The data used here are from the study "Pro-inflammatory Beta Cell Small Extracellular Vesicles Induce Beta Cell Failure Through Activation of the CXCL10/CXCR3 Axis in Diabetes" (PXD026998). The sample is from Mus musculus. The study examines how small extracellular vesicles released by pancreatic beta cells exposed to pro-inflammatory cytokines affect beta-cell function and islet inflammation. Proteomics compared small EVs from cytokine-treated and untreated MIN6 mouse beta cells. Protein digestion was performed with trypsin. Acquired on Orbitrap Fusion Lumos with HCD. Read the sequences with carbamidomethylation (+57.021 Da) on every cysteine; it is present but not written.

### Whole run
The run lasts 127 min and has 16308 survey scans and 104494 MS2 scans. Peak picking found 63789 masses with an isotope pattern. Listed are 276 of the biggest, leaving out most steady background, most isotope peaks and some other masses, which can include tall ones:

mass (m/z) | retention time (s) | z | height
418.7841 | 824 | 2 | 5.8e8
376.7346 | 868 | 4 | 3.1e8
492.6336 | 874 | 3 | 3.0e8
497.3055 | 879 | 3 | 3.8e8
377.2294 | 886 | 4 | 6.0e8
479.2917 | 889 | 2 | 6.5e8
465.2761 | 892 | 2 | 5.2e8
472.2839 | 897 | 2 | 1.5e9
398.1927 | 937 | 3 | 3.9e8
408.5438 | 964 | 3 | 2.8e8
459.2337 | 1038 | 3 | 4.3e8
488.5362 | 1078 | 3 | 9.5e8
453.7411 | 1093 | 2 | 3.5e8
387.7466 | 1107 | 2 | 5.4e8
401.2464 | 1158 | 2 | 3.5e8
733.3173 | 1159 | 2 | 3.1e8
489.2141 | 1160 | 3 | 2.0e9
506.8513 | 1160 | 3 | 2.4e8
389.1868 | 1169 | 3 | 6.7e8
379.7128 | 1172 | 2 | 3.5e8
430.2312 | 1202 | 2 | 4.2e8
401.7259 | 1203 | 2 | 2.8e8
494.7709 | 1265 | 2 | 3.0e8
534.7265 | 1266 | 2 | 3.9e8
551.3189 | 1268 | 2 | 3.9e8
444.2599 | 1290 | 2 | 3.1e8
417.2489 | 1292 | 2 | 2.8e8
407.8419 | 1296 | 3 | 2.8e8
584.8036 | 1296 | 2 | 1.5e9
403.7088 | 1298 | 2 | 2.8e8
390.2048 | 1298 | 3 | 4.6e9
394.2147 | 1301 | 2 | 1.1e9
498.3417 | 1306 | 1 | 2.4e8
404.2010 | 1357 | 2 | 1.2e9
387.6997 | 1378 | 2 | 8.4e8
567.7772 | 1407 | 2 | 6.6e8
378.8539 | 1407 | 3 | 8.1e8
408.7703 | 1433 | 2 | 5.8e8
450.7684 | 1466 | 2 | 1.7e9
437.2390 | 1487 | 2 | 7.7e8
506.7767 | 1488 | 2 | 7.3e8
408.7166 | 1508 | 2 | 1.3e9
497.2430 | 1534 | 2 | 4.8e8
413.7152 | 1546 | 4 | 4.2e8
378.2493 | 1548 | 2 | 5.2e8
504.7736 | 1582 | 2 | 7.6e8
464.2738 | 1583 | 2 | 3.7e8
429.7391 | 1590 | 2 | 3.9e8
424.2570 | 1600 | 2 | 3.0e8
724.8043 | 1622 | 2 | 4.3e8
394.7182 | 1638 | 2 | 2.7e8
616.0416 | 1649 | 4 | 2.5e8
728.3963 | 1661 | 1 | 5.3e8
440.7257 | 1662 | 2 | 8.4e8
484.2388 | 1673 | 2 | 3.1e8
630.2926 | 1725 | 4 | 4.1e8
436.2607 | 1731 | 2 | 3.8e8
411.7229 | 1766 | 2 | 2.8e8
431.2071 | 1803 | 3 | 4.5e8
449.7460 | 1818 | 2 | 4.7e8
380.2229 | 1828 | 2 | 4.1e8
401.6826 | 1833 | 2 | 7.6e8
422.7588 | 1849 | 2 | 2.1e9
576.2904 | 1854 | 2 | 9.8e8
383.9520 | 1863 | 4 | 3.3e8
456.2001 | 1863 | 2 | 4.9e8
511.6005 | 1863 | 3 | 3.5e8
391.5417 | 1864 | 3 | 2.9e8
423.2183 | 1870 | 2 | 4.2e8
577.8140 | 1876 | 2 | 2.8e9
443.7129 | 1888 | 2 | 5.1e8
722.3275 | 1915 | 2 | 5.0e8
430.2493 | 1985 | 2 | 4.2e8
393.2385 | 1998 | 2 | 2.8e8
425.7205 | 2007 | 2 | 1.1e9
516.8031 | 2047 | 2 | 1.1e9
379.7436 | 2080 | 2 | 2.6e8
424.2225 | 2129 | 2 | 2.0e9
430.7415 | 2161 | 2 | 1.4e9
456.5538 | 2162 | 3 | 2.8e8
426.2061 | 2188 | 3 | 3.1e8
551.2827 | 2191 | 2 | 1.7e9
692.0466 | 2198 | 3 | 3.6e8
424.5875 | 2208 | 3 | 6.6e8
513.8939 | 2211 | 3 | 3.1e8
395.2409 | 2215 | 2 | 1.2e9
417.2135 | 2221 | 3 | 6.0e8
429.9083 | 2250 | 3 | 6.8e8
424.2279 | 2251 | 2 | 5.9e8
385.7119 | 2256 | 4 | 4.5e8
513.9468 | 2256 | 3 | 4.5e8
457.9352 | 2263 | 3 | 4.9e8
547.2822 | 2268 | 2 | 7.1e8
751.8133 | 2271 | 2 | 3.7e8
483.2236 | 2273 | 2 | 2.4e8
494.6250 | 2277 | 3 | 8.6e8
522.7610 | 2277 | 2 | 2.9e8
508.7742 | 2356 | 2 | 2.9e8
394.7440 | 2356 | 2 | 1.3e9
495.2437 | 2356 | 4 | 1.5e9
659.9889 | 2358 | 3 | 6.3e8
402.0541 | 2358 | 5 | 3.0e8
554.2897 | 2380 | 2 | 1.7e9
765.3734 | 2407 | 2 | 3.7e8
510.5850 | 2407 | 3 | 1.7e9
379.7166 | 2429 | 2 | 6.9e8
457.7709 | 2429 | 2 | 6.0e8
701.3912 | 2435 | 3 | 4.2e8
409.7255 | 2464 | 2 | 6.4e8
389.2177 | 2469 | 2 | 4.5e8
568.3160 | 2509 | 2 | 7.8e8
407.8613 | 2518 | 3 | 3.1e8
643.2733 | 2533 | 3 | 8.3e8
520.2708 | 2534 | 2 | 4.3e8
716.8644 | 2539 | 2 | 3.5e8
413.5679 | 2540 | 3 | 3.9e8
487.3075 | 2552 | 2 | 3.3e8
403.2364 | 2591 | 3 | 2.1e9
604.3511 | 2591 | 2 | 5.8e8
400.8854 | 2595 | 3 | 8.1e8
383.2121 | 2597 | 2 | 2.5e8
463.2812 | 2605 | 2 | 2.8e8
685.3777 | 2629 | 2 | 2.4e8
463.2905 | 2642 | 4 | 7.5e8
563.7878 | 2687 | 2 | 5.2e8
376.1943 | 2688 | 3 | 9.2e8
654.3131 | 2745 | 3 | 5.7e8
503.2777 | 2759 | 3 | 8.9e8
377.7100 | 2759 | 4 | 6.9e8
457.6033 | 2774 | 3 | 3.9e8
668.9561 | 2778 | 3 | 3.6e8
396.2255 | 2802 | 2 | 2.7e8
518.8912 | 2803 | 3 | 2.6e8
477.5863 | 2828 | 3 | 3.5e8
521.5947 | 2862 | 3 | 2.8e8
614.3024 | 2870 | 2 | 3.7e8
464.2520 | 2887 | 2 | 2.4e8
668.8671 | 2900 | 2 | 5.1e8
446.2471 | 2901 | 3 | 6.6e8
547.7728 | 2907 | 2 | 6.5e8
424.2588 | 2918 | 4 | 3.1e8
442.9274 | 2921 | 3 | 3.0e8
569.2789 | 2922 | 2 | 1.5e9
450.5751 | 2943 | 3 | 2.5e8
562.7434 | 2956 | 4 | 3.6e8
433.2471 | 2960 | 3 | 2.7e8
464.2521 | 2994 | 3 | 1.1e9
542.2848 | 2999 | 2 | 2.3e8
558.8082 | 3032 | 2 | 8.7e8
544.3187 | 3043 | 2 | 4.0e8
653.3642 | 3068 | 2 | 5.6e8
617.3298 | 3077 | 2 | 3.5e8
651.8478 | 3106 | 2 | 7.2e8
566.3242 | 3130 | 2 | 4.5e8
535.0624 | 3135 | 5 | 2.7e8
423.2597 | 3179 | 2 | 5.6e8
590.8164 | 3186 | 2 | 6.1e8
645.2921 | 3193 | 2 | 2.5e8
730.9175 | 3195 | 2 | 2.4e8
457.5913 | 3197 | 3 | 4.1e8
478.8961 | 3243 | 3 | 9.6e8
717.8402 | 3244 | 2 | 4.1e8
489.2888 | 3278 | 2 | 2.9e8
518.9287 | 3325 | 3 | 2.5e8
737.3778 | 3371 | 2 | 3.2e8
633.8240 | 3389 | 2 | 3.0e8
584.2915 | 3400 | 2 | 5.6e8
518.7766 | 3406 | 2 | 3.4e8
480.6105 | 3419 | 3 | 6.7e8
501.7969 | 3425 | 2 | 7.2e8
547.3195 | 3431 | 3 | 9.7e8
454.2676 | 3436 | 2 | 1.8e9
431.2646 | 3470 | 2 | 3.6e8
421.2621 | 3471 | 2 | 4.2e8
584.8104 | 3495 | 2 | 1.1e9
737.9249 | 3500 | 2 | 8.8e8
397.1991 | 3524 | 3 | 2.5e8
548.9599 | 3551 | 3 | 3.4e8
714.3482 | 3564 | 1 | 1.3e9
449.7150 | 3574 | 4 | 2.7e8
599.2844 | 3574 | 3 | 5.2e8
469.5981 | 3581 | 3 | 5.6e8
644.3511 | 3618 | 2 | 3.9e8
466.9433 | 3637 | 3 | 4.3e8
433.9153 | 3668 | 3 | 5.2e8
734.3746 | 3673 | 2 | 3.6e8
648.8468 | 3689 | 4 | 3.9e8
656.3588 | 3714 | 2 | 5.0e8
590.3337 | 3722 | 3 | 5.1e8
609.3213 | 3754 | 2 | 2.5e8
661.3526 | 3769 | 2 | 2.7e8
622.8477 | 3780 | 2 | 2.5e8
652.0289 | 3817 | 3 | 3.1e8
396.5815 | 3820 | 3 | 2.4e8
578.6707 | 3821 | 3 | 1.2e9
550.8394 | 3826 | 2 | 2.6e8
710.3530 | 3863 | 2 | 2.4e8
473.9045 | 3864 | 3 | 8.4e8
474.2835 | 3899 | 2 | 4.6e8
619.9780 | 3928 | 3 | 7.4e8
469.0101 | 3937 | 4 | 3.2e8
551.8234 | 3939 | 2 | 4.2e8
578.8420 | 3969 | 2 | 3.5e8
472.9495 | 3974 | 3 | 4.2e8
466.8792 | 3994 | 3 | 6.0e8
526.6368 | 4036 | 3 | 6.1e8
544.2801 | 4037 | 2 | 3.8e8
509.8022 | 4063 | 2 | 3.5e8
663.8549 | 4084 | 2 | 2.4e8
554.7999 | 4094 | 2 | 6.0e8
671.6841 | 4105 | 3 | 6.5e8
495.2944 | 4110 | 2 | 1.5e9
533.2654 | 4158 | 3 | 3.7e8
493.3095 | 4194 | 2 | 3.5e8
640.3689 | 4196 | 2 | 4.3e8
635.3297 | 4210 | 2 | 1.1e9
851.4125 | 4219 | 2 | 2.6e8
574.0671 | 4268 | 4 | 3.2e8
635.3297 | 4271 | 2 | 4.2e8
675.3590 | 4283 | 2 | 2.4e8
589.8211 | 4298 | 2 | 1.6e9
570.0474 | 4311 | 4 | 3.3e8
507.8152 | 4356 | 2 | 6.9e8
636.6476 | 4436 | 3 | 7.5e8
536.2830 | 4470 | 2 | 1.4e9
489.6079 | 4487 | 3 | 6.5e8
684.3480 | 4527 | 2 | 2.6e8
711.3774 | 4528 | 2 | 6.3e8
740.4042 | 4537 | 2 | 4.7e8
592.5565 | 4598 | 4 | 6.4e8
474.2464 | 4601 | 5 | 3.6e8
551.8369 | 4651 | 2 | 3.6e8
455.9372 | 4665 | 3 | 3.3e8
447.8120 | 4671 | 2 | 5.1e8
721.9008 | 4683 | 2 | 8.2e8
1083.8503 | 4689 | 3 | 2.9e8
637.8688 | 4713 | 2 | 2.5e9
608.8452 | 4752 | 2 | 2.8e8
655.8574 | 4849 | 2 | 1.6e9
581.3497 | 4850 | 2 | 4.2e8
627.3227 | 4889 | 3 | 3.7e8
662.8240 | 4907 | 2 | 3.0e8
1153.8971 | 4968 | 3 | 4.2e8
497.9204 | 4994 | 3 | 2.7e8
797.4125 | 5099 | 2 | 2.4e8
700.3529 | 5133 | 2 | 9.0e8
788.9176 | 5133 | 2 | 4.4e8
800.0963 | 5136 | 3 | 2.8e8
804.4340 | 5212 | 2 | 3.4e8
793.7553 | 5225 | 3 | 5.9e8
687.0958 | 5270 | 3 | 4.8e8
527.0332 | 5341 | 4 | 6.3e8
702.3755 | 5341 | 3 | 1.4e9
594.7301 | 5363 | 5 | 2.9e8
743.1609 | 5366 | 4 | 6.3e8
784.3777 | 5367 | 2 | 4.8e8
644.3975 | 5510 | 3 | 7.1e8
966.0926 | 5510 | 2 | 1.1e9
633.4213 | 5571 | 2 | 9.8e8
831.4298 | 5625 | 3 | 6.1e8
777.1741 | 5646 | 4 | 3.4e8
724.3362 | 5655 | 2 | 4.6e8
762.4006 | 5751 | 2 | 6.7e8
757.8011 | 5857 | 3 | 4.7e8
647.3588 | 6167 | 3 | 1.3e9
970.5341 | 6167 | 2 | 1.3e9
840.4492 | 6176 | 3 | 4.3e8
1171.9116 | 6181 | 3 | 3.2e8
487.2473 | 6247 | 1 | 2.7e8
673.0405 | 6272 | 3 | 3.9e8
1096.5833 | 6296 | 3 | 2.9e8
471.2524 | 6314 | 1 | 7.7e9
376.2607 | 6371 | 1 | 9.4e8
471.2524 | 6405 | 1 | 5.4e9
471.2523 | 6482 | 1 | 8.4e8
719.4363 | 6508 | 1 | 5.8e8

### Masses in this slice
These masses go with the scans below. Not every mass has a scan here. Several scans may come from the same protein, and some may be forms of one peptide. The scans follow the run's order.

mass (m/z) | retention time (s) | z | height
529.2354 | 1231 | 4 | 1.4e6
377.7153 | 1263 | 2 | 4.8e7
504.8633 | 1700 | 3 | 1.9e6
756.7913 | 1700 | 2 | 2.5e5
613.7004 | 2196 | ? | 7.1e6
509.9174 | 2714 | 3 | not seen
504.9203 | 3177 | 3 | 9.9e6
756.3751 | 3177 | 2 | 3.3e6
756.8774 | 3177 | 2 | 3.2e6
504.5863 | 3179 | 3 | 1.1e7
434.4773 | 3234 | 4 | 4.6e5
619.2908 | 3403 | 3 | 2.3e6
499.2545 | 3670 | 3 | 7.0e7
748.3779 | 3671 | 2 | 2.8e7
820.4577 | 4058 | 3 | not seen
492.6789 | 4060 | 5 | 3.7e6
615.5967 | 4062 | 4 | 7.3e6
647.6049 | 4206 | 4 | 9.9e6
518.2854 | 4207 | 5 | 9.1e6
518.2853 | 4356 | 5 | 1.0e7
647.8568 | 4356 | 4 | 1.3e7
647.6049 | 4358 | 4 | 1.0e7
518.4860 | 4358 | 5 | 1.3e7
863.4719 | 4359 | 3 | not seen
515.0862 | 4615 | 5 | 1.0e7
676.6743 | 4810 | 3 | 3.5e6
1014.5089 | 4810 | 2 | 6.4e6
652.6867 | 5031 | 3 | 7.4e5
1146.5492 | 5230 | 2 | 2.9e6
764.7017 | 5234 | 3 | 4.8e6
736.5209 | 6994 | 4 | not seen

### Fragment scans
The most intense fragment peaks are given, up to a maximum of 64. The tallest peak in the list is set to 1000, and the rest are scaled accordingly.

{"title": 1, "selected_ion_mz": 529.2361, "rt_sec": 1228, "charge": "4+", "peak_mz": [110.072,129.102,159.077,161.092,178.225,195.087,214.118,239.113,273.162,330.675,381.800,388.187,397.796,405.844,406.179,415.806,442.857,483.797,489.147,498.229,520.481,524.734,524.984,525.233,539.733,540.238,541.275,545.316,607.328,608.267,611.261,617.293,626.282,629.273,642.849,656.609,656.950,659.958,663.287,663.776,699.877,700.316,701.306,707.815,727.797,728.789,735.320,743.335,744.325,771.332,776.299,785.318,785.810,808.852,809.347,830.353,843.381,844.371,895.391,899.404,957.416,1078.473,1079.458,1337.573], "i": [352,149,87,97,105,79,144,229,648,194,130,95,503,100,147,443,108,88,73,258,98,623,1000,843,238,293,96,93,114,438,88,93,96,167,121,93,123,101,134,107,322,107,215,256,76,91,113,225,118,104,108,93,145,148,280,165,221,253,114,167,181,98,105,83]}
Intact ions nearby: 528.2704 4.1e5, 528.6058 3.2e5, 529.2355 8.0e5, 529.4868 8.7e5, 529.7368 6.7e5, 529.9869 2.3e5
Annotation:
mz,ion
110.072,imm(H)
129.102,y1-H2O
195.087,internal-HG
239.113,b2
273.162,y5++
330.675,y6++
388.187,y7++
405.844,y11+++
406.179,y11+++ isotope
498.229,b5
524.734,p-H2O++++
524.984,p-NH3++++
525.233,p-NH3++++ isotope
539.733,y10++
540.238,y10++ isotope
545.316,y5
608.267,y11++
611.261,b6-H2O
629.273,b6
656.609,b19+++
656.950,b19+++ isotope
663.287,y12-H2O++
663.776,y12-NH3++
700.316,b7
707.815,y13++
727.797,b14++
743.335,y14++
771.332,b8
776.299,b15-H2O++
785.318,b15++
808.852,y15++
809.347,y15++ isotope
844.371,y16++
899.404,b9
1078.473,y10
Sequences that fit:
* HTSTAMAAQHGMDDDGRGQK	99%

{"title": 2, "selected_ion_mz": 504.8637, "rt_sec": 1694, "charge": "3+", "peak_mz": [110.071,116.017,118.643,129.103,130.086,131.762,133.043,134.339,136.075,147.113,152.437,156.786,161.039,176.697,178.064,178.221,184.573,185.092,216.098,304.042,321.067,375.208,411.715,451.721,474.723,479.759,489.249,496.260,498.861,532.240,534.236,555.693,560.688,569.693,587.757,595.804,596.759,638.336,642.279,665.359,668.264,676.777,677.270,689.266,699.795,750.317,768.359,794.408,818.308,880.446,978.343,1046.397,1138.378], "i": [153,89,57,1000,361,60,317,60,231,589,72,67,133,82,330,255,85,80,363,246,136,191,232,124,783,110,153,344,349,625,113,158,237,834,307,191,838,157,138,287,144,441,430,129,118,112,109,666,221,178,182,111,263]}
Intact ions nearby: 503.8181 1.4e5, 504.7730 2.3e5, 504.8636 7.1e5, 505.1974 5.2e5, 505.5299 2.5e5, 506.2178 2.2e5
Annotation:
mz,ion
129.103,y1-H2O
130.086,y1-NH3
133.043,a1
147.113,y1
321.067,b2
375.208,y3
474.723,y8++
489.249,y4
498.861,p-H2O+++
532.240,y9++
560.688,b9-H2O++
569.693,b9++
587.757,y10-H2O++
596.759,y10++
668.264,y11-NH3++
676.777,y11++
1138.378,b9
Sequences that fit:
* CCEDGMRDNPMK	99%

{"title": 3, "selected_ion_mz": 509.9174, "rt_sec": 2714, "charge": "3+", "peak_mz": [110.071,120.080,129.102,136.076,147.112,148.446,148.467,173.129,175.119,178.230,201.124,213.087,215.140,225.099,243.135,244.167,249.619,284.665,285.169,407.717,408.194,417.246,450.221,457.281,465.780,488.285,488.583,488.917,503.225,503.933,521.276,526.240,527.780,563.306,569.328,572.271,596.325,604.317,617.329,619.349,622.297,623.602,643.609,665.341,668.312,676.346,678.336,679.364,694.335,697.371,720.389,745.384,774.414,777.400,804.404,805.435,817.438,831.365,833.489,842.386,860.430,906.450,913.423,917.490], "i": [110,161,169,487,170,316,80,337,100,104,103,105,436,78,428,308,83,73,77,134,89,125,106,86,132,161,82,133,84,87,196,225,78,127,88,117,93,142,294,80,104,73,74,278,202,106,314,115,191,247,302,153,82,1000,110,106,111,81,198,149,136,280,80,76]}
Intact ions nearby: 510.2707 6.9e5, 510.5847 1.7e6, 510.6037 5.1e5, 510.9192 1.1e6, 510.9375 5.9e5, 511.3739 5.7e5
Annotation:
mz,ion
129.102,y1-H2O
136.076,imm(Y)
147.112,y1
408.194,y3
457.281,y4-CH4SO
488.583,p-CH4SO+++
488.917,p-CH4SO+++ isotope
521.276,y4
596.325,b4
604.317,y5-CH4SO
668.312,y5
679.364,b5-H2O
697.371,b5
831.365,y6
860.430,b6
Sequences that fit:
* IRYYTYM[Oxidation]IM[Oxidation]NK	99%

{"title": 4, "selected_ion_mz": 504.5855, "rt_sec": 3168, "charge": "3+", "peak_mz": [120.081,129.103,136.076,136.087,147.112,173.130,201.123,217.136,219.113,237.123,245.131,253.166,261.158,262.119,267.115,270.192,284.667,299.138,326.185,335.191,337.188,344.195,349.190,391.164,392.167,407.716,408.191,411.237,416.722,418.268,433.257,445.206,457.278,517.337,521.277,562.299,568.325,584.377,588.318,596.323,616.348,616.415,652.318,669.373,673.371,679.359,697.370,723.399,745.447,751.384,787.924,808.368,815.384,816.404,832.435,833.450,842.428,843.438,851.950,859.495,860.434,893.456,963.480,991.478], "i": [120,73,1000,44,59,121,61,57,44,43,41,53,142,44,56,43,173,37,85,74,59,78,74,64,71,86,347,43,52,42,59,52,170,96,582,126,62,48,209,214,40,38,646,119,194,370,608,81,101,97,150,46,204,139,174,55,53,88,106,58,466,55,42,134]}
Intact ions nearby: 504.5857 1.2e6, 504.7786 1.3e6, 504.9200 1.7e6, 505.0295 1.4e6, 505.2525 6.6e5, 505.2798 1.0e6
Compared with scan 3, the neutral mass is about 16.00 Da lighter. The peaks in common include that scan's b4, b5, b6, y1, y3 and y4. Shifted by that mass: scan 3's y5 to 652.318, y6 to 815.384.
Annotation:
mz,ion
129.103,y1-H2O
136.076,imm(Y)
147.112,y1
217.136,internal-MI-CO
245.131,internal-MI
253.166,b2-NH3
261.158,y2
270.192,b2
344.195,y3-CH4SO
349.190,b5++
391.164,y3-NH3
392.167,internal-MIM[Oxidation]
408.191,y3
433.257,b3
457.278,y4-CH4SO
521.277,y4
568.325,a4
588.318,y5-CH4SO
596.323,b4
652.318,y5
669.373,a5
679.359,b5-H2O
697.370,b5
751.384,y6-CH4SO
815.384,y6
832.435,a6
842.428,b6-H2O
860.434,b6
963.480,a7
991.478,b7
Sequences that fit:
* IRYYTYMIM[Oxidation]NK	99%
Likely co-fragmented peptide: FNEVVSALK [z=2] - b2 262.119, y4 418.268, y5 517.337, y7 745.447, y8 859.495

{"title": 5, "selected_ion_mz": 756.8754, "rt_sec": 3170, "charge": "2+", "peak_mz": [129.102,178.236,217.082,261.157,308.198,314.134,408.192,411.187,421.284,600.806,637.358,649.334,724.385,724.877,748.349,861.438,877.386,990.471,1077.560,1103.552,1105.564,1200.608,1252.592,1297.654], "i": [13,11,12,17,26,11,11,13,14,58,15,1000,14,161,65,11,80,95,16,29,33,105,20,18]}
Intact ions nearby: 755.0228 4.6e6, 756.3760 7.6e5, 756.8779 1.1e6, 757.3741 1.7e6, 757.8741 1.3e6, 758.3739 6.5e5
Annotation:
mz,ion
129.102,y1-H2O
261.157,y2
408.192,y3
Sequences that fit:
* IRYYTYMIM[Oxidation]NK at M+1	45%
* IRYYTYM[Oxidation]IMNK at M+1	5%
Localization is not certain.

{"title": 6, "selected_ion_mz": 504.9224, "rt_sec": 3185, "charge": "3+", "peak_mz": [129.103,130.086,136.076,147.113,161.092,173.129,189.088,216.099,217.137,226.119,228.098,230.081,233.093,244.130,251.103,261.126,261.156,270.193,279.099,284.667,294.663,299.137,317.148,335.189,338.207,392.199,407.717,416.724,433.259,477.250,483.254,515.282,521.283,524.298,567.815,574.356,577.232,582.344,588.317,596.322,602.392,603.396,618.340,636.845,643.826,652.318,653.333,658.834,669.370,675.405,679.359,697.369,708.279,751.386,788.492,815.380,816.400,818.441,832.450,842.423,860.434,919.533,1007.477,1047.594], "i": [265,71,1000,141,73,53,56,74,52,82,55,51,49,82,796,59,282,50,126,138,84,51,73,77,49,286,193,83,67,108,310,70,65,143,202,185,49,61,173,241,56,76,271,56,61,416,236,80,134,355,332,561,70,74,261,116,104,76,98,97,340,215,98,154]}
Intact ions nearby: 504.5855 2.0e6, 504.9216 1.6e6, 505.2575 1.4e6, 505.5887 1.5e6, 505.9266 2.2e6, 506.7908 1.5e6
Annotation:
mz,ion
129.103,y1-H2O
130.086,y1-NH3
136.076,imm(Y)
147.113,y1
244.130,y2-NH3
261.156,y2
270.193,b2
392.199,y3
433.259,b3
483.254,p-CH4SO+++
588.317,y5-CH4SO
596.322,b4
652.318,y5
669.370,a5
679.359,b5-H2O
697.369,b5
751.386,y6-CH4SO
815.380,y6
842.423,b6-H2O
860.434,b6
1007.477,b7
Sequences that fit:
* IRYYTYM[Oxidation]IMNK at M+1	75%
* IRYYTYMIM[Oxidation]NK at M+1	25%
Localization is not certain.

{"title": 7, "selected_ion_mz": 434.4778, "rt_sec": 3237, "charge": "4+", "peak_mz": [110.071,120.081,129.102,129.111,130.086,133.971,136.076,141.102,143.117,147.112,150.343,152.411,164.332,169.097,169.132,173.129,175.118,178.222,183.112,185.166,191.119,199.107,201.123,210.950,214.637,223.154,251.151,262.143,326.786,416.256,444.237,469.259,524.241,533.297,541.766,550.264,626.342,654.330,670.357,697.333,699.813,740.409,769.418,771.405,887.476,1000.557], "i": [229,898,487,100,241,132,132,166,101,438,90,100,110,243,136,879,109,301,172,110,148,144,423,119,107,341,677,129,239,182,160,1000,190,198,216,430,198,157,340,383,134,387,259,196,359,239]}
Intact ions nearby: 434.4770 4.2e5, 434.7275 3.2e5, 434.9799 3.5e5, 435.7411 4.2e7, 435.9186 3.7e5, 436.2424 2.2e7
Annotation:
mz,ion
110.071,imm(H)
120.081,imm(F)
129.102,y1-H2O
130.086,y1-NH3
141.102,internal-PA-CO
147.112,y1
169.097,internal-PA
173.129,internal-SL-CO
183.112,internal-SL-H2O
199.107,internal-TP
201.123,internal-SL
223.154,a2
251.151,b2
262.143,y2
469.259,y9++
533.297,y5
550.264,b5
670.357,y6
697.333,b6
769.418,y7
Sequences that fit:
* HLPSDFTPAVHASLDK	99%

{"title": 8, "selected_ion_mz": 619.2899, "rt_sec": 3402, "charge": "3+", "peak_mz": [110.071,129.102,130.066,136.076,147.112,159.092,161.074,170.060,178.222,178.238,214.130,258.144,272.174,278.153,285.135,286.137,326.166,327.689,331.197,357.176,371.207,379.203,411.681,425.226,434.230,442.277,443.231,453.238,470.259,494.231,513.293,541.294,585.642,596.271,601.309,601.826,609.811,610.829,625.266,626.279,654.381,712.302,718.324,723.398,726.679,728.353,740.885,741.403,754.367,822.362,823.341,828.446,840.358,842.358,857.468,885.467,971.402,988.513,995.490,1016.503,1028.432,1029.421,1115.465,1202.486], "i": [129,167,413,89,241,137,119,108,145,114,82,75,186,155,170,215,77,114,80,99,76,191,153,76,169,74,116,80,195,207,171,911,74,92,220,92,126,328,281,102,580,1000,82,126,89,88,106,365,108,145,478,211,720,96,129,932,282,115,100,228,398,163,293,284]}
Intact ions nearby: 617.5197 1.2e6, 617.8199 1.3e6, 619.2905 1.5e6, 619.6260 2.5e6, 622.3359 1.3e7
Annotation:
mz,ion
129.102,y1-H2O
147.112,y1
214.130,b2
278.153,y2
327.689,b6++
371.207,b7++
379.203,y3
411.681,y7-H2O++
434.230,b9-H2O++
443.231,b9++
494.231,y4
541.294,b5
625.266,y5
654.381,b6
712.302,y6
723.398,b7-H2O
741.403,b7
822.362,y7-H2O
823.341,y7-NH3
828.446,b8
840.358,y7
857.468,a9
885.467,b9
971.402,y8
988.513,a10
1016.503,b10
1028.432,y9
1115.465,y10
1202.486,y11
Sequences that fit:
* GRPMVISSGMQSMDTMK	99%
Source protein: N-acetylneuraminate-9-phosphate synthase (Nans, Q99J77)

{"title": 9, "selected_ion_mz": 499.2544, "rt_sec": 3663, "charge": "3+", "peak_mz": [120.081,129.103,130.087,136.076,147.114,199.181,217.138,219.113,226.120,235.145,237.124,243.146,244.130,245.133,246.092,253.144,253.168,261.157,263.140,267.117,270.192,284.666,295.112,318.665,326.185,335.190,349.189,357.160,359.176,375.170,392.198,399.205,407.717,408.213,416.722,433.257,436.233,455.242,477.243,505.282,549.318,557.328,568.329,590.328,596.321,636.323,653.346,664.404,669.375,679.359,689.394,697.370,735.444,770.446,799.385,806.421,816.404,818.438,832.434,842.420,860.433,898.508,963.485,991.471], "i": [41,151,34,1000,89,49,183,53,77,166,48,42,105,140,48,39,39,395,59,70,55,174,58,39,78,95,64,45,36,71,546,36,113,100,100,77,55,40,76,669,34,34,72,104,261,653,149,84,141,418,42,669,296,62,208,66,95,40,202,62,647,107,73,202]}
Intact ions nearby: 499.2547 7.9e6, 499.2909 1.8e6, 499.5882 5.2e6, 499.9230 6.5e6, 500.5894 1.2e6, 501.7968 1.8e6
Relative to scan 4, this peptide measures about 15.99 Da lighter. Recurring here: that scan's b3, b4, b5, b5++, b6, b7, y1 and y2. Moved by the same mass: scan 4's y3 to 392.198, y4 to 505.282, y5 to 636.323, y6 to 799.385.
Annotation:
mz,ion
129.103,y1-H2O
130.087,y1-NH3
136.076,imm(Y)
147.114,y1
217.138,internal-MI-CO
243.146,y2-H2O
244.130,y2-NH3
245.133,internal-MI
246.092,internal-MN
253.144,y4++
253.168,b2-NH3
261.157,y2
267.117,internal-YM-CO
270.192,b2
295.112,internal-YM
318.665,y5++
349.189,b5++
359.176,internal-IMN
375.170,y3-NH3
392.198,y3
433.257,b3
505.282,y4
568.329,a4
596.321,b4
636.323,y5
669.375,a5
679.359,b5-H2O
697.370,b5
799.385,y6
832.434,a6
842.420,b6-H2O
860.433,b6
963.485,a7
991.471,b7
Sequences that fit:
* IRYYTYMIMNK	99%
Likely co-fragmented peptide: HNALIQEVISQSR [z=3] - b4 436.233, y4 477.243, b5 549.318, y5 590.328, y6 689.394, b7 806.421, y7 818.438

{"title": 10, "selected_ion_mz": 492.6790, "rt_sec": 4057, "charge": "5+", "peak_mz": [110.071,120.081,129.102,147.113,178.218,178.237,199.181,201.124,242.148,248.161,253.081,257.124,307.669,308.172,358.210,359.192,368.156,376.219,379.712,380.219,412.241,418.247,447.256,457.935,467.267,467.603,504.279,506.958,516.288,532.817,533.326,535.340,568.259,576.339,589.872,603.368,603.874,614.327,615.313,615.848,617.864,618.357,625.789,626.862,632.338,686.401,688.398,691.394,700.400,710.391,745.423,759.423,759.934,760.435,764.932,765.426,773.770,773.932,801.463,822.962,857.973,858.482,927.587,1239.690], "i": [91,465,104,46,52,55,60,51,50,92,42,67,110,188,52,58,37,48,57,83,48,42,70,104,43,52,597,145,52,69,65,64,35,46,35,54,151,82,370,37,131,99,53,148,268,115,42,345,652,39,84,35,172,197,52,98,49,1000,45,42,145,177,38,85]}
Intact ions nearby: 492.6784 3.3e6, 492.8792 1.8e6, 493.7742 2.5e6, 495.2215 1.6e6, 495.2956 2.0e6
Annotation:
mz,ion
110.071,imm(H)
120.081,imm(F)
129.102,y1-H2O
147.113,y1
242.148,internal-LQ
248.161,y2
257.124,internal-QGA
307.669,y6-H2O++
308.172,b3
358.210,y3-H2O
359.192,y3-NH3
376.219,y3
418.247,b12+++
447.256,y4
467.267,b13+++
467.603,b13+++ isotope
504.279,y5
516.288,b14+++
532.817,b10++
533.326,b5
576.339,b11++
614.327,y6-H2O
615.313,y6-NH3
617.864,b12-H2O++
618.357,b12-NH3++
626.862,b12++
632.338,y6
691.394,b13-H2O++
700.400,b13++
745.423,y7
764.932,b14-H2O++
765.426,b14-NH3++
773.932,b14++
857.973,b16++
858.482,b16++ isotope
927.587,b9
Sequences that fit:
* IGHPKPALLHSTFFPALQGAQTK	99%
Source protein: Tryptophan--tRNA ligase, cytoplasmic (Wars1, P32921)

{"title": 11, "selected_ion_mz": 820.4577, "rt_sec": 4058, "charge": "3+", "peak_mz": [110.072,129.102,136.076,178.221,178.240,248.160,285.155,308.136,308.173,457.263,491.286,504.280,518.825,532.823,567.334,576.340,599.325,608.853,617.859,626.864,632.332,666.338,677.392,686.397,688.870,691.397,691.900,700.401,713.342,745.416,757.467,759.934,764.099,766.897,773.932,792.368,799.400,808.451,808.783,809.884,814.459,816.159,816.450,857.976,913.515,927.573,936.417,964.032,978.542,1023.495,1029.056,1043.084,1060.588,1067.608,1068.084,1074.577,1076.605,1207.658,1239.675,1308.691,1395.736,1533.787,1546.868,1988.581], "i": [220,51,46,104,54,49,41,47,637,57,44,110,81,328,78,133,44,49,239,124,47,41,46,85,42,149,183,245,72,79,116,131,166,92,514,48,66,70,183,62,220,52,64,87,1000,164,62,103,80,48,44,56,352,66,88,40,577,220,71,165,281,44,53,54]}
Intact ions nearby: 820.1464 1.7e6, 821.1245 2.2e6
The same neutral mass as scan 10, at another charge and at about the same time. Shared peaks include that scan's b12++, b13++, b14++, b16++, y2, y5, y6 and y7.
Annotation:
mz,ion
110.072,imm(H)
129.102,y1-H2O
248.160,y2
308.173,b3
457.263,y9++
504.280,y5
532.823,b10++
567.334,b11-H2O++
576.340,b11++
617.859,b12-H2O++
626.864,b12++
632.332,y6
691.397,b13-H2O++
691.900,b13-H2O++ isotope
700.401,b13++
745.416,y7
766.897,y14++
773.932,b14++
814.459,p-H2O+++
816.450,y8
857.976,b16++
913.515,y9
927.573,b9
964.032,y18++
978.542,b18++
1060.588,y10
1067.608,y20-H2O++
1068.084,y20-NH3++
1076.605,y20++
1207.658,y11
1308.691,y12
1395.736,y13
1546.868,b14
Sequences that fit:
* IGHPKPALLHSTFFPALQGAQTK	99%
Source protein: Tryptophan--tRNA ligase, cytoplasmic (Wars1, P32921)

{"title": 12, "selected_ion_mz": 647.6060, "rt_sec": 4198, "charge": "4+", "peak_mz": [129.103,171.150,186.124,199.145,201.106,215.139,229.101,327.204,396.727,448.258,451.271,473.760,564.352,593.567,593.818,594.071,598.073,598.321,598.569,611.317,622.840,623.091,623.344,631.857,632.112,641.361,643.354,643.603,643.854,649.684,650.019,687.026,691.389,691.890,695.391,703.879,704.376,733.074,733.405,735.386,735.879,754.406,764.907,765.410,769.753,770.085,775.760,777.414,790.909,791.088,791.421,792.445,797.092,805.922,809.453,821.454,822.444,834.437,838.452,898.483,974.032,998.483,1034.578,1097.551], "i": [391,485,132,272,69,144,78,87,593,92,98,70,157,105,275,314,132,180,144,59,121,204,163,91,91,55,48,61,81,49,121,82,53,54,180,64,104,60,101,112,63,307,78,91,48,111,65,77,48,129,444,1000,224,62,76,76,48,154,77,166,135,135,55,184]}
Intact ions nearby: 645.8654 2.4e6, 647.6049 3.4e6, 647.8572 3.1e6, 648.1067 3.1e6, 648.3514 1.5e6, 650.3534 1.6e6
Annotation:
mz,ion
171.150,a2
186.124,internal-GK
199.145,b2
201.106,internal-PM-CO
229.101,internal-PM
327.204,b3
396.727,y6++
451.271,y3
473.760,b9++
564.352,y4
598.073,y21++++
598.321,y21++++ isotope
598.569,y21++++ 2nd isotope
622.840,y22++++
623.091,y22++++ isotope
623.344,y22++++ 2nd isotope
641.361,b6
643.354,p-NH3++++
643.603,p-NH3++++ isotope
643.854,p-NH3++++ 2nd isotope
649.684,y17+++
691.389,y12++
691.890,y12++ isotope
695.391,y5
703.879,b13++
704.376,b13++ isotope
754.406,y20+++
764.907,y13++
765.410,y13++ isotope
777.414,b14++
792.445,y6
797.092,y21+++
805.922,b15++
809.453,b8
821.454,y14++
834.437,b16++
898.483,b17++
974.032,y17++
1034.578,y9
Sequences that fit:
* VVQGKEPAHLM[Oxidation]SLFGGKPMIIYR	99%
Likely co-fragmented peptide: VVVCNLYPFGK [z=2] - y4 448.258, y5 611.317, y7 838.452, y8 998.483, y9 1097.551

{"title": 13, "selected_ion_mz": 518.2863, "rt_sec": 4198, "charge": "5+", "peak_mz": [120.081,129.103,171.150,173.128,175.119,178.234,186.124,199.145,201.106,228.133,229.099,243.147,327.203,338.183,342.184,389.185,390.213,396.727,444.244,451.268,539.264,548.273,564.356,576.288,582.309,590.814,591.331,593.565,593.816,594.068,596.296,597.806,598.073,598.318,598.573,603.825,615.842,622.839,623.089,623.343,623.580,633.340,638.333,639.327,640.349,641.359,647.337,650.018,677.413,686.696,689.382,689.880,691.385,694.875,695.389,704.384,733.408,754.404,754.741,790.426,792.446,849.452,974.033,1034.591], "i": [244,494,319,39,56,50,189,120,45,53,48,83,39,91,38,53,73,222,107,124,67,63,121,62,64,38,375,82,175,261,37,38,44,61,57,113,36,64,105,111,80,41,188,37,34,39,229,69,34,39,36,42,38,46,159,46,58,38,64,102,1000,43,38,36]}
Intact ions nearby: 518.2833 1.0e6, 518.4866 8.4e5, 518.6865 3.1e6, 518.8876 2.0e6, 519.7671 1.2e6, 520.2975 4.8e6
The same neutral mass as scan 12, at another charge and at about the same time. Shared peaks include scan 12's y4, y5, y6, y6++, y9, y12++, y17++ and y20+++.
Annotation:
mz,ion
120.081,imm(F)
171.150,a2
175.119,y1
186.124,internal-GK
199.145,b2
201.106,internal-PM-CO
228.133,internal-VQ
229.099,internal-PM
243.147,internal-GGK
327.203,b3
338.183,y2
342.184,internal-PMI
390.213,internal-FGGK
396.727,y6++
451.268,y3
564.356,y4
591.331,y10++
603.825,b11++
638.333,b12-H2O++
641.359,b6
647.337,b12++
691.385,y12++
694.875,b13-H2O++
695.389,y5
754.404,y20+++
754.741,y20+++ isotope
792.446,y6
974.033,y17++
1034.591,y9
Sequences that fit:
* VVQGKEPAHLM[Oxidation]SLFGGKPMIIYR	99%

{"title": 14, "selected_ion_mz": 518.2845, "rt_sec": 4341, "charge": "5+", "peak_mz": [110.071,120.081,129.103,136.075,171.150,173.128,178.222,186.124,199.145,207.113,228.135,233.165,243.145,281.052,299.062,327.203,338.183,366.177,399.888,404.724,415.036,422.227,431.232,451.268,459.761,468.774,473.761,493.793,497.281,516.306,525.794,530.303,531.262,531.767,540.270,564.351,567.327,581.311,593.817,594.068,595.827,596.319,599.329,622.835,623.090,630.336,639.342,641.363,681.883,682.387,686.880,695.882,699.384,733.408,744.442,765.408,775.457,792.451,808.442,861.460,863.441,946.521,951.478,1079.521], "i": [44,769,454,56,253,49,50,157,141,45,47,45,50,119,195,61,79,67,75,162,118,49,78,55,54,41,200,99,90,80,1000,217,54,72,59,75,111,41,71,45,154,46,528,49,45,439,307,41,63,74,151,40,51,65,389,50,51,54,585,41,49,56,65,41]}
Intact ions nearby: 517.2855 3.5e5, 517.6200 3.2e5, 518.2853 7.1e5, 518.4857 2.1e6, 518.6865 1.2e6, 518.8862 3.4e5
Same neutral mass as scan 12, at another charge, but 2 min later. A modification may sit on another residue here, which would move the fragments between the two sites. The peaks in common include scan 12's b2, b3, b6, b9++, y3 and y4.
Annotation:
mz,ion
110.071,imm(H)
120.081,imm(F)
136.075,imm(Y)
171.150,a2
186.124,internal-GK
199.145,b2
228.135,internal-VQ
243.145,internal-GGK
327.203,b3
338.183,y2
399.888,y10+++
404.724,y6++
451.268,y3
468.774,y7++
473.761,b9++
493.793,y9-CH4SO++
497.281,y8++
525.794,y9++
530.303,b10++
564.351,y4
567.327,y10-CH4SO++
595.827,b11++
599.329,y10++
630.336,b12-H2O++
639.342,b12++
641.363,b6
686.880,b13-H2O++
695.882,b13++
699.384,y12++
744.442,y6-CH4SO
808.442,y6
946.521,b9
Sequences that fit:
* VVQGKEPAHLMSLFGGKPM[Oxidation]IIYR	99%

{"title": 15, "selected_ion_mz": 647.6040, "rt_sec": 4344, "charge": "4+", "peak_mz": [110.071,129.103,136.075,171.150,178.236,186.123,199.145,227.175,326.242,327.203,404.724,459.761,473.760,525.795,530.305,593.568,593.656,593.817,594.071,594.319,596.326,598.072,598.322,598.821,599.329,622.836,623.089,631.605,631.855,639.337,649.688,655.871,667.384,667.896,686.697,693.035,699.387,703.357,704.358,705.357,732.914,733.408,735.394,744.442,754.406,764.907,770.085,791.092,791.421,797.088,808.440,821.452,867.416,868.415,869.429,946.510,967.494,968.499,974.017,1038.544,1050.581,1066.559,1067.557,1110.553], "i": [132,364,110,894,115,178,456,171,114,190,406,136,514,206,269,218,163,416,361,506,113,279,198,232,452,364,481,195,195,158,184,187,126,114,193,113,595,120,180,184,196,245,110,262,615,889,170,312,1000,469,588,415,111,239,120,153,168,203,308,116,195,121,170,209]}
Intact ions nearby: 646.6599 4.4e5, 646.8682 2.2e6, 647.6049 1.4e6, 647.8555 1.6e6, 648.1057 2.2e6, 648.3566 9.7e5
Same neutral mass as scan 14, in a different charge state and at about the same time. Shared peaks include scan 14's b9++, b10++, b12++, y6, y6++, y9++, y10++ and y12++.
Annotation:
mz,ion
110.071,imm(H)
136.075,imm(Y)
171.150,a2
186.123,internal-GK
199.145,b2
227.175,internal-II
327.203,b3
404.724,y6++
473.760,b9++
525.795,y9++
530.305,b10++
593.656,y15+++
598.072,y21++++
598.322,y21++++ isotope
599.329,y10++
622.836,y22++++
623.089,y22++++ isotope
631.605,p-CH4SO++++
631.855,p-CH4SO++++ isotope
639.337,b12++
649.688,y17+++
655.871,y11++
667.384,y12-CH4SO++
699.387,y12++
735.394,y19+++
744.442,y6-CH4SO
754.406,y20+++
764.907,y13++
791.421,y6-NH3
797.088,y21+++
808.440,y6
821.452,y14++
946.510,b9
974.017,y17++
1038.544,y18++
1050.581,y9
Sequences that fit:
* VVQGKEPAHLMSLFGGKPM[Oxidation]IIYR	99%

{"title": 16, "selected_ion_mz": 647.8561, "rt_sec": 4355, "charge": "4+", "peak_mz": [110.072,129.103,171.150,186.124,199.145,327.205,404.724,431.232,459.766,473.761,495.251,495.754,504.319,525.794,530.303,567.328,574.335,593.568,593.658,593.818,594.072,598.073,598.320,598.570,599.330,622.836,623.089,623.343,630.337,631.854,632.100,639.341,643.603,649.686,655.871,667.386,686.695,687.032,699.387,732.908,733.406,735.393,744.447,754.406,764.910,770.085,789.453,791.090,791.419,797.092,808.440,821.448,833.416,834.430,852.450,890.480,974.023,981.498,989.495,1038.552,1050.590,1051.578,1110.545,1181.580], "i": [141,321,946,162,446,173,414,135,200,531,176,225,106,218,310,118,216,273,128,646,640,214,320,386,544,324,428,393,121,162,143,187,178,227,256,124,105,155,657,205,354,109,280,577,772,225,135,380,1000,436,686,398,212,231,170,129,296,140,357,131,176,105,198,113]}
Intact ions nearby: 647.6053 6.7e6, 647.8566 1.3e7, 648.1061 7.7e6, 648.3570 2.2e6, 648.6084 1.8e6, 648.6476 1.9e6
Annotation:
mz,ion
110.072,imm(H)
171.150,a2
186.124,internal-GK
199.145,b2
327.205,b3
404.724,y6++
473.761,b9++
525.794,y9++
530.303,b10++
567.328,y10-CH4SO++
593.658,y15+++
598.073,y21++++
598.320,y21++++ isotope
598.570,y21++++ 2nd isotope
599.330,y10++
622.836,y22++++
623.089,y22++++ isotope
623.343,y22++++ 2nd isotope
630.337,b12-H2O++
639.341,b12++
649.686,y17+++
655.871,y11++
667.386,y12-CH4SO++
699.387,y12++
732.908,y13-CH4SO++
733.406,y13-CH4SO++ isotope
735.393,y19+++
744.447,y6-CH4SO
754.406,y20+++
764.910,y13++
789.453,y14-CH4SO++
791.419,y6-NH3
797.092,y21+++
808.440,y6
821.448,y14++
890.480,b17++
974.023,y17++
1038.552,y18++
1050.590,y9
Sequences that fit:
* VVQGKEPAHLMSLFGGKPM[Oxidation]IIYR at M+1	98%

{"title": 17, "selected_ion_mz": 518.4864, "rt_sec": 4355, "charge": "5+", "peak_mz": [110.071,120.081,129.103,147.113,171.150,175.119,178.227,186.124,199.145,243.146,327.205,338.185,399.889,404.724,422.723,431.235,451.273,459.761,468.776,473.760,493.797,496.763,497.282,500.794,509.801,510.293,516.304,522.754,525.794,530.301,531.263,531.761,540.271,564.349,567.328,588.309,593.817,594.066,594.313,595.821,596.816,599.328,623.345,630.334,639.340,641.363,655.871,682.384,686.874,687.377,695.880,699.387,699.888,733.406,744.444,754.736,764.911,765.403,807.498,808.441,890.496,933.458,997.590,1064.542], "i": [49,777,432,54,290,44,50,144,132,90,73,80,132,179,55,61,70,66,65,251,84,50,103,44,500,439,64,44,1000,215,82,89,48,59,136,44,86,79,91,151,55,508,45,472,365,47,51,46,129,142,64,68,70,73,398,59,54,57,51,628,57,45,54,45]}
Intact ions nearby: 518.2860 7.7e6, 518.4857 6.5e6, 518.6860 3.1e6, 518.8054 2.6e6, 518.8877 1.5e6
Annotation:
mz,ion
110.071,imm(H)
120.081,imm(F)
171.150,a2
175.119,y1
186.124,internal-GK
199.145,b2
243.146,internal-GGK
327.205,b3
338.185,y2
399.889,y10+++
404.724,y6++
451.273,y3
468.776,y7++
473.760,b9++
493.797,y9-CH4SO++
497.282,y8++
525.794,y9++
530.301,b10++
564.349,y4
567.328,y10-CH4SO++
595.821,b11++
599.328,y10++
630.334,b12-H2O++
639.340,b12++
641.363,b6
655.871,y11++
686.874,b13-H2O++
687.377,b13-NH3++
695.880,b13++
699.387,y12++
699.888,y12++ isotope
744.444,y6-CH4SO
764.911,y13++
808.441,y6
890.496,b17++
Sequences that fit:
* VVQGKEPAHLMSLFGGKPM[Oxidation]IIYR at M+1	98%

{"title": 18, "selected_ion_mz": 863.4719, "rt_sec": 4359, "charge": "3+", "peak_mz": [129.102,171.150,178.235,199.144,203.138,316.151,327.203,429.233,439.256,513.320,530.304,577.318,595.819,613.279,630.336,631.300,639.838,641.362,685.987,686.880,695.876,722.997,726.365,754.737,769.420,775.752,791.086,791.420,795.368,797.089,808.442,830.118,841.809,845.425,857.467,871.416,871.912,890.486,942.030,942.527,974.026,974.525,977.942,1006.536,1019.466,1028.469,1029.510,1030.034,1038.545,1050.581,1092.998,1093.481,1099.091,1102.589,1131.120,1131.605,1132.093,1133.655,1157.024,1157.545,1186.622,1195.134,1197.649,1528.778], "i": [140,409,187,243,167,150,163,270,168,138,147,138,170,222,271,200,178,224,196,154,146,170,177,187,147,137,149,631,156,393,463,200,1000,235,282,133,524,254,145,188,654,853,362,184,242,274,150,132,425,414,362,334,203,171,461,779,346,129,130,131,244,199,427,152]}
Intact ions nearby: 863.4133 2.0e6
Annotation:
mz,ion
171.150,a2
199.144,b2
327.203,b3
530.304,b10++
595.819,b11++
630.336,b12-H2O++
641.362,b6
686.880,b13-H2O++
695.876,b13++
769.420,b14++
791.420,y6-NH3
797.089,y21+++
808.442,y6
830.118,y22+++
841.809,p-CH4SO+++
857.467,p-NH3+++
890.486,b17++
942.030,y17-CH4SO++
942.527,y17-CH4SO++ isotope
974.026,y17++
974.525,y17++ isotope
1030.034,y18-NH3++
1038.545,y18++
1050.581,y9
1102.589,y19++
1131.120,y20++
1133.655,y10-CH4SO
1186.622,y21-NH3++
1195.134,y21++
1197.649,y10
Sequences that fit:
* VVQGKEPAHLMSLFGGKPM[Oxidation]IIYR at M+1	90%

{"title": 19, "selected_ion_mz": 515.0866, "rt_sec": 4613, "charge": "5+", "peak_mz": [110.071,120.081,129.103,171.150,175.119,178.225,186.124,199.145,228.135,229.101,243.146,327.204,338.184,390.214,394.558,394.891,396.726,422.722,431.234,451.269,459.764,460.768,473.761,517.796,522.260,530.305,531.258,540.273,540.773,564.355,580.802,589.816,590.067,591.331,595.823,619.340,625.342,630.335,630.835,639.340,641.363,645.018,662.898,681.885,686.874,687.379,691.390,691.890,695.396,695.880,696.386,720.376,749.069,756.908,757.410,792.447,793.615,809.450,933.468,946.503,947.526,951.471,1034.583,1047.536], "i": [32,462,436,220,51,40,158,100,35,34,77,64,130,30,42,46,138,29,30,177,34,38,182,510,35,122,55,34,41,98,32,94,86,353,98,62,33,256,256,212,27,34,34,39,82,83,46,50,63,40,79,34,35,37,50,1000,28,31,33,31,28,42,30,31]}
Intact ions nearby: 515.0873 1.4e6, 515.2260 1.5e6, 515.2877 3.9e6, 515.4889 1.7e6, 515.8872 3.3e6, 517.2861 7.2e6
Relative to scan 14, this peptide measures about 15.99 Da lighter. Recurring here: that scan's b9++, b10++, b11++, b12++, b13++, y2, y3 and y4. Shifted by that mass, divided by the ion's charge: that scan's y6 to 792.447, y6++ to 396.726, y7++ to 460.768, y9++ to 517.796, y10++ to 591.331.
Annotation:
mz,ion
110.071,imm(H)
120.081,imm(F)
171.150,a2
175.119,y1
186.124,internal-GK
199.145,b2
228.135,internal-VQ
229.101,internal-PM
243.146,internal-GGK
327.204,b3
338.184,y2
390.214,internal-FGGK
394.558,y10+++
394.891,y10+++ isotope
396.726,y6++
451.269,y3
460.768,y7++
473.761,b9++
517.796,y9++
530.305,b10++
564.355,y4
591.331,y10++
595.823,b11++
630.335,b12-H2O++
630.835,b12-NH3++
639.340,b12++
641.363,b6
686.874,b13-H2O++
687.379,b13-H2O++ isotope
691.390,y12++
691.890,y12++ isotope
695.396,y5
695.880,b13++
749.069,y20+++
756.908,y13++
757.410,y13++ isotope
792.447,y6
809.450,b8
946.503,b9
1034.583,y9
Sequences that fit:
* VVQGKEPAHLMSLFGGKPMIIYR	99%

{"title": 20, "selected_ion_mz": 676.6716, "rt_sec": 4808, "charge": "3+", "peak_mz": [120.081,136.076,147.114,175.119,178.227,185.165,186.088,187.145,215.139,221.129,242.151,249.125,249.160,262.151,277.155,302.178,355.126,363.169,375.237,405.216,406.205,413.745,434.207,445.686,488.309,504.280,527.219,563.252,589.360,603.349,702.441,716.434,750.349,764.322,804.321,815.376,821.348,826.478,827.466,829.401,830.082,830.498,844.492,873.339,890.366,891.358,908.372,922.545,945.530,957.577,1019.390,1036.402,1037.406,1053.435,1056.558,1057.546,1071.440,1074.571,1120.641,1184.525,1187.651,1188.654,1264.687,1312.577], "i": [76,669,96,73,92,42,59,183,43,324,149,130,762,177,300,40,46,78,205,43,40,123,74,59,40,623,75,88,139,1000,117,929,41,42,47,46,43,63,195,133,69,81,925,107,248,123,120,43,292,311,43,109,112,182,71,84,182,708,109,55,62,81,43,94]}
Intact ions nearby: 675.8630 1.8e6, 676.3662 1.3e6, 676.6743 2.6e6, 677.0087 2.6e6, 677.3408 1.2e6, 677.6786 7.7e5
Annotation:
mz,ion
120.081,imm(F)
136.076,imm(Y)
175.119,y1
186.088,internal-NA
221.129,a2
242.151,internal-LQ
249.125,b2
249.160,internal-YL-CO
262.151,y2
277.155,internal-YL
302.178,y5++
363.169,b3
375.237,y3
405.216,internal-YLQ
413.745,y7-H2O++
434.207,b4
504.280,y4
563.252,b5
603.349,y5
716.434,y6
764.322,b7
804.321,b8-NH3
821.348,b8
826.478,y7-H2O
827.466,y7-NH3
844.492,y7
890.366,b9-H2O
891.358,b9-NH3
908.372,b9
957.577,y8
1053.435,b10-H2O
1071.440,b10
1120.641,y9
1184.525,b11
1264.687,y11
1312.577,b12
Sequences that fit:
* TFNAESNGSYLQLVEISR	99%

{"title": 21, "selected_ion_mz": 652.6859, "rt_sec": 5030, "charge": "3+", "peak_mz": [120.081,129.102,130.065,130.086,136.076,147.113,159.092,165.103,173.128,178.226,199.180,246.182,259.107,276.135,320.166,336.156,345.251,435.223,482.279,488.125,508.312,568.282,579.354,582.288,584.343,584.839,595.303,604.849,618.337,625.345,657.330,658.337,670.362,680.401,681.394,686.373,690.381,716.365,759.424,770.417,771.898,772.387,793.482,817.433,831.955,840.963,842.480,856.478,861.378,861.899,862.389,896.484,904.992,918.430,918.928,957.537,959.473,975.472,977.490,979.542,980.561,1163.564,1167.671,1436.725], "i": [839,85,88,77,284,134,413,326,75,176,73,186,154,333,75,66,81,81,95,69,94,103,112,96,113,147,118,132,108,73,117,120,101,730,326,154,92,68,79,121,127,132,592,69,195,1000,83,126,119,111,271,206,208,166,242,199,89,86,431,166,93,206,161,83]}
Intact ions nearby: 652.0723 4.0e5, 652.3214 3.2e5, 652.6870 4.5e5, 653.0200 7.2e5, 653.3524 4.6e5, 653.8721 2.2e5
Annotation:
mz,ion
120.081,imm(F)
129.102,y1-H2O
130.086,y1-NH3
136.076,imm(Y)
147.113,y1
159.092,imm(W)
173.128,y3++
246.182,y2
259.107,b2-NH3
276.135,b2
336.156,internal-TAY
345.251,y3
435.223,internal-TAYV
508.312,y4
579.354,y5
582.288,b9++
595.303,b4
680.401,y6
716.365,b12-NH3++
759.424,y13++
772.387,b6-NH3
793.482,y7
831.955,y14-H2O++
840.963,y14++
896.484,y15-NH3++
904.992,y15++
959.473,b8-H2O
977.490,b8
1163.564,b9
Sequences that fit:
* FQYRPPSTWLTAYVVK	99%

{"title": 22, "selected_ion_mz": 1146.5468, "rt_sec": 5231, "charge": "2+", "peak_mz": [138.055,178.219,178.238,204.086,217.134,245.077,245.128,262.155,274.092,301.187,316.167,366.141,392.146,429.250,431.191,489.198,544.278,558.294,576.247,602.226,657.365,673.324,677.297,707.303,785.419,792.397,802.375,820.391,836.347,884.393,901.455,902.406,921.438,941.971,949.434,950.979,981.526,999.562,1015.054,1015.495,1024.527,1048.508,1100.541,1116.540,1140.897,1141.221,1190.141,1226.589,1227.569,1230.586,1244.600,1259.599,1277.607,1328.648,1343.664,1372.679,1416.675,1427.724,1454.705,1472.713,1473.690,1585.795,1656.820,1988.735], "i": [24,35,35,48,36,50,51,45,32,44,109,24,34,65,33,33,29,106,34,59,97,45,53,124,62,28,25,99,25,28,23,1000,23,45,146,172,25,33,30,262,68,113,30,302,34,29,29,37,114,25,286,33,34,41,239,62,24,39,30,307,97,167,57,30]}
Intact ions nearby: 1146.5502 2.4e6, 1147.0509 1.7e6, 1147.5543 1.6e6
Annotation:
mz,ion
217.134,internal-FP-CO
245.077,b2
245.128,internal-FP
301.187,y3
316.167,internal-PFA
392.146,b3
429.250,internal-PFAL
489.198,b4
558.294,internal-PFALE
576.247,y5
602.226,internal-PQTCD
657.365,internal-PFALEV
677.297,y6
707.303,b6
792.397,a7
802.375,b7-H2O
820.391,b7
884.393,y8-H2O
902.406,y8
921.438,a8
941.971,y17-H2O++
949.434,b8
950.979,y17++
1015.495,y9
1024.527,y18++
1048.508,b9
1116.540,y10
1226.589,y11-H2O
1227.569,y11-NH3
1244.600,y11
1259.599,b11-H2O
1277.607,b11
1343.664,y12
1372.679,b12-H2O
1454.705,y13-H2O
1472.713,y13
1585.795,y14
1656.820,y15
Sequences that fit:
* DEFPFALEVQTLPQTCDGPK	99%

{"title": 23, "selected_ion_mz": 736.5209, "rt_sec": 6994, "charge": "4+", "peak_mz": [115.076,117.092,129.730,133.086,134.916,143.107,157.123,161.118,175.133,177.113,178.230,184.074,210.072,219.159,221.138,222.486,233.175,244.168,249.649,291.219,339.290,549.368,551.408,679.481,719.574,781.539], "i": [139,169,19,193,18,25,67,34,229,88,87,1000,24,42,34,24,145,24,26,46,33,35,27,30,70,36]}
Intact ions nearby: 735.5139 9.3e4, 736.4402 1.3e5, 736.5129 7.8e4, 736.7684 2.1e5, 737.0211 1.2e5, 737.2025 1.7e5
Annotation: none made
Sequences that fit: no peptide assigned

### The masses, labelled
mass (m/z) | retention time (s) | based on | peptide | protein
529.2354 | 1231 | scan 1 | HTSTAMAAQHGMDDDGRGQK | -
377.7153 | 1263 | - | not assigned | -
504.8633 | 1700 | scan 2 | CCEDGMRDNPMK | -
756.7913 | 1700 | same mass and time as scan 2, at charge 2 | CCEDGMRDNPMK | -
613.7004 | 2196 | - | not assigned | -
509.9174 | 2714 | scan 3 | IRYYTYM[Oxidation]IM[Oxidation]NK | -
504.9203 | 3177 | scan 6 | IRYYTYM[Oxidation]IMNK at M+1 (site uncertain) | -
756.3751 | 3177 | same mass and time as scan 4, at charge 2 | IRYYTYMIM[Oxidation]NK | -
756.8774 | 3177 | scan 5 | IRYYTYMIM[Oxidation]NK at M+1 (only a guess) | -
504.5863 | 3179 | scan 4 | IRYYTYMIM[Oxidation]NK | -
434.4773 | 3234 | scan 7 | HLPSDFTPAVHASLDK | -
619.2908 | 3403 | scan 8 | GRPMVISSGMQSMDTMK | Nans
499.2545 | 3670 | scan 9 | IRYYTYMIMNK | -
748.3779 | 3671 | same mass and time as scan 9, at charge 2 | IRYYTYMIMNK | -
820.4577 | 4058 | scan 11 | IGHPKPALLHSTFFPALQGAQTK | Wars1
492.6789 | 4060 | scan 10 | IGHPKPALLHSTFFPALQGAQTK | Wars1
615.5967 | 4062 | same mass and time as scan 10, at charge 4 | IGHPKPALLHSTFFPALQGAQTK | Wars1
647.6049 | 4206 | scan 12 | VVQGKEPAHLM[Oxidation]SLFGGKPMIIYR | -
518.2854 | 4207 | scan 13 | VVQGKEPAHLM[Oxidation]SLFGGKPMIIYR | -
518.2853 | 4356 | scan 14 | VVQGKEPAHLMSLFGGKPM[Oxidation]IIYR | -
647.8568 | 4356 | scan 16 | VVQGKEPAHLMSLFGGKPM[Oxidation]IIYR at M+1 | -
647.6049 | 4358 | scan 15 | VVQGKEPAHLMSLFGGKPM[Oxidation]IIYR | -
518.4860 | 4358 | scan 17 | VVQGKEPAHLMSLFGGKPM[Oxidation]IIYR at M+1 | -
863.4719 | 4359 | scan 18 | VVQGKEPAHLMSLFGGKPM[Oxidation]IIYR at M+1 | -
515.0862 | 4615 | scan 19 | VVQGKEPAHLMSLFGGKPMIIYR | -
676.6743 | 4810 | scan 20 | TFNAESNGSYLQLVEISR | -
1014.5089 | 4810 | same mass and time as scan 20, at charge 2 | TFNAESNGSYLQLVEISR | -
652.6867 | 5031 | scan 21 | FQYRPPSTWLTAYVVK | -
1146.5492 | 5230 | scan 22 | DEFPFALEVQTLPQTCDGPK | -
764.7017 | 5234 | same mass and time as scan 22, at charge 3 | DEFPFALEVQTLPQTCDGPK | -
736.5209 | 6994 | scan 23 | not assigned | -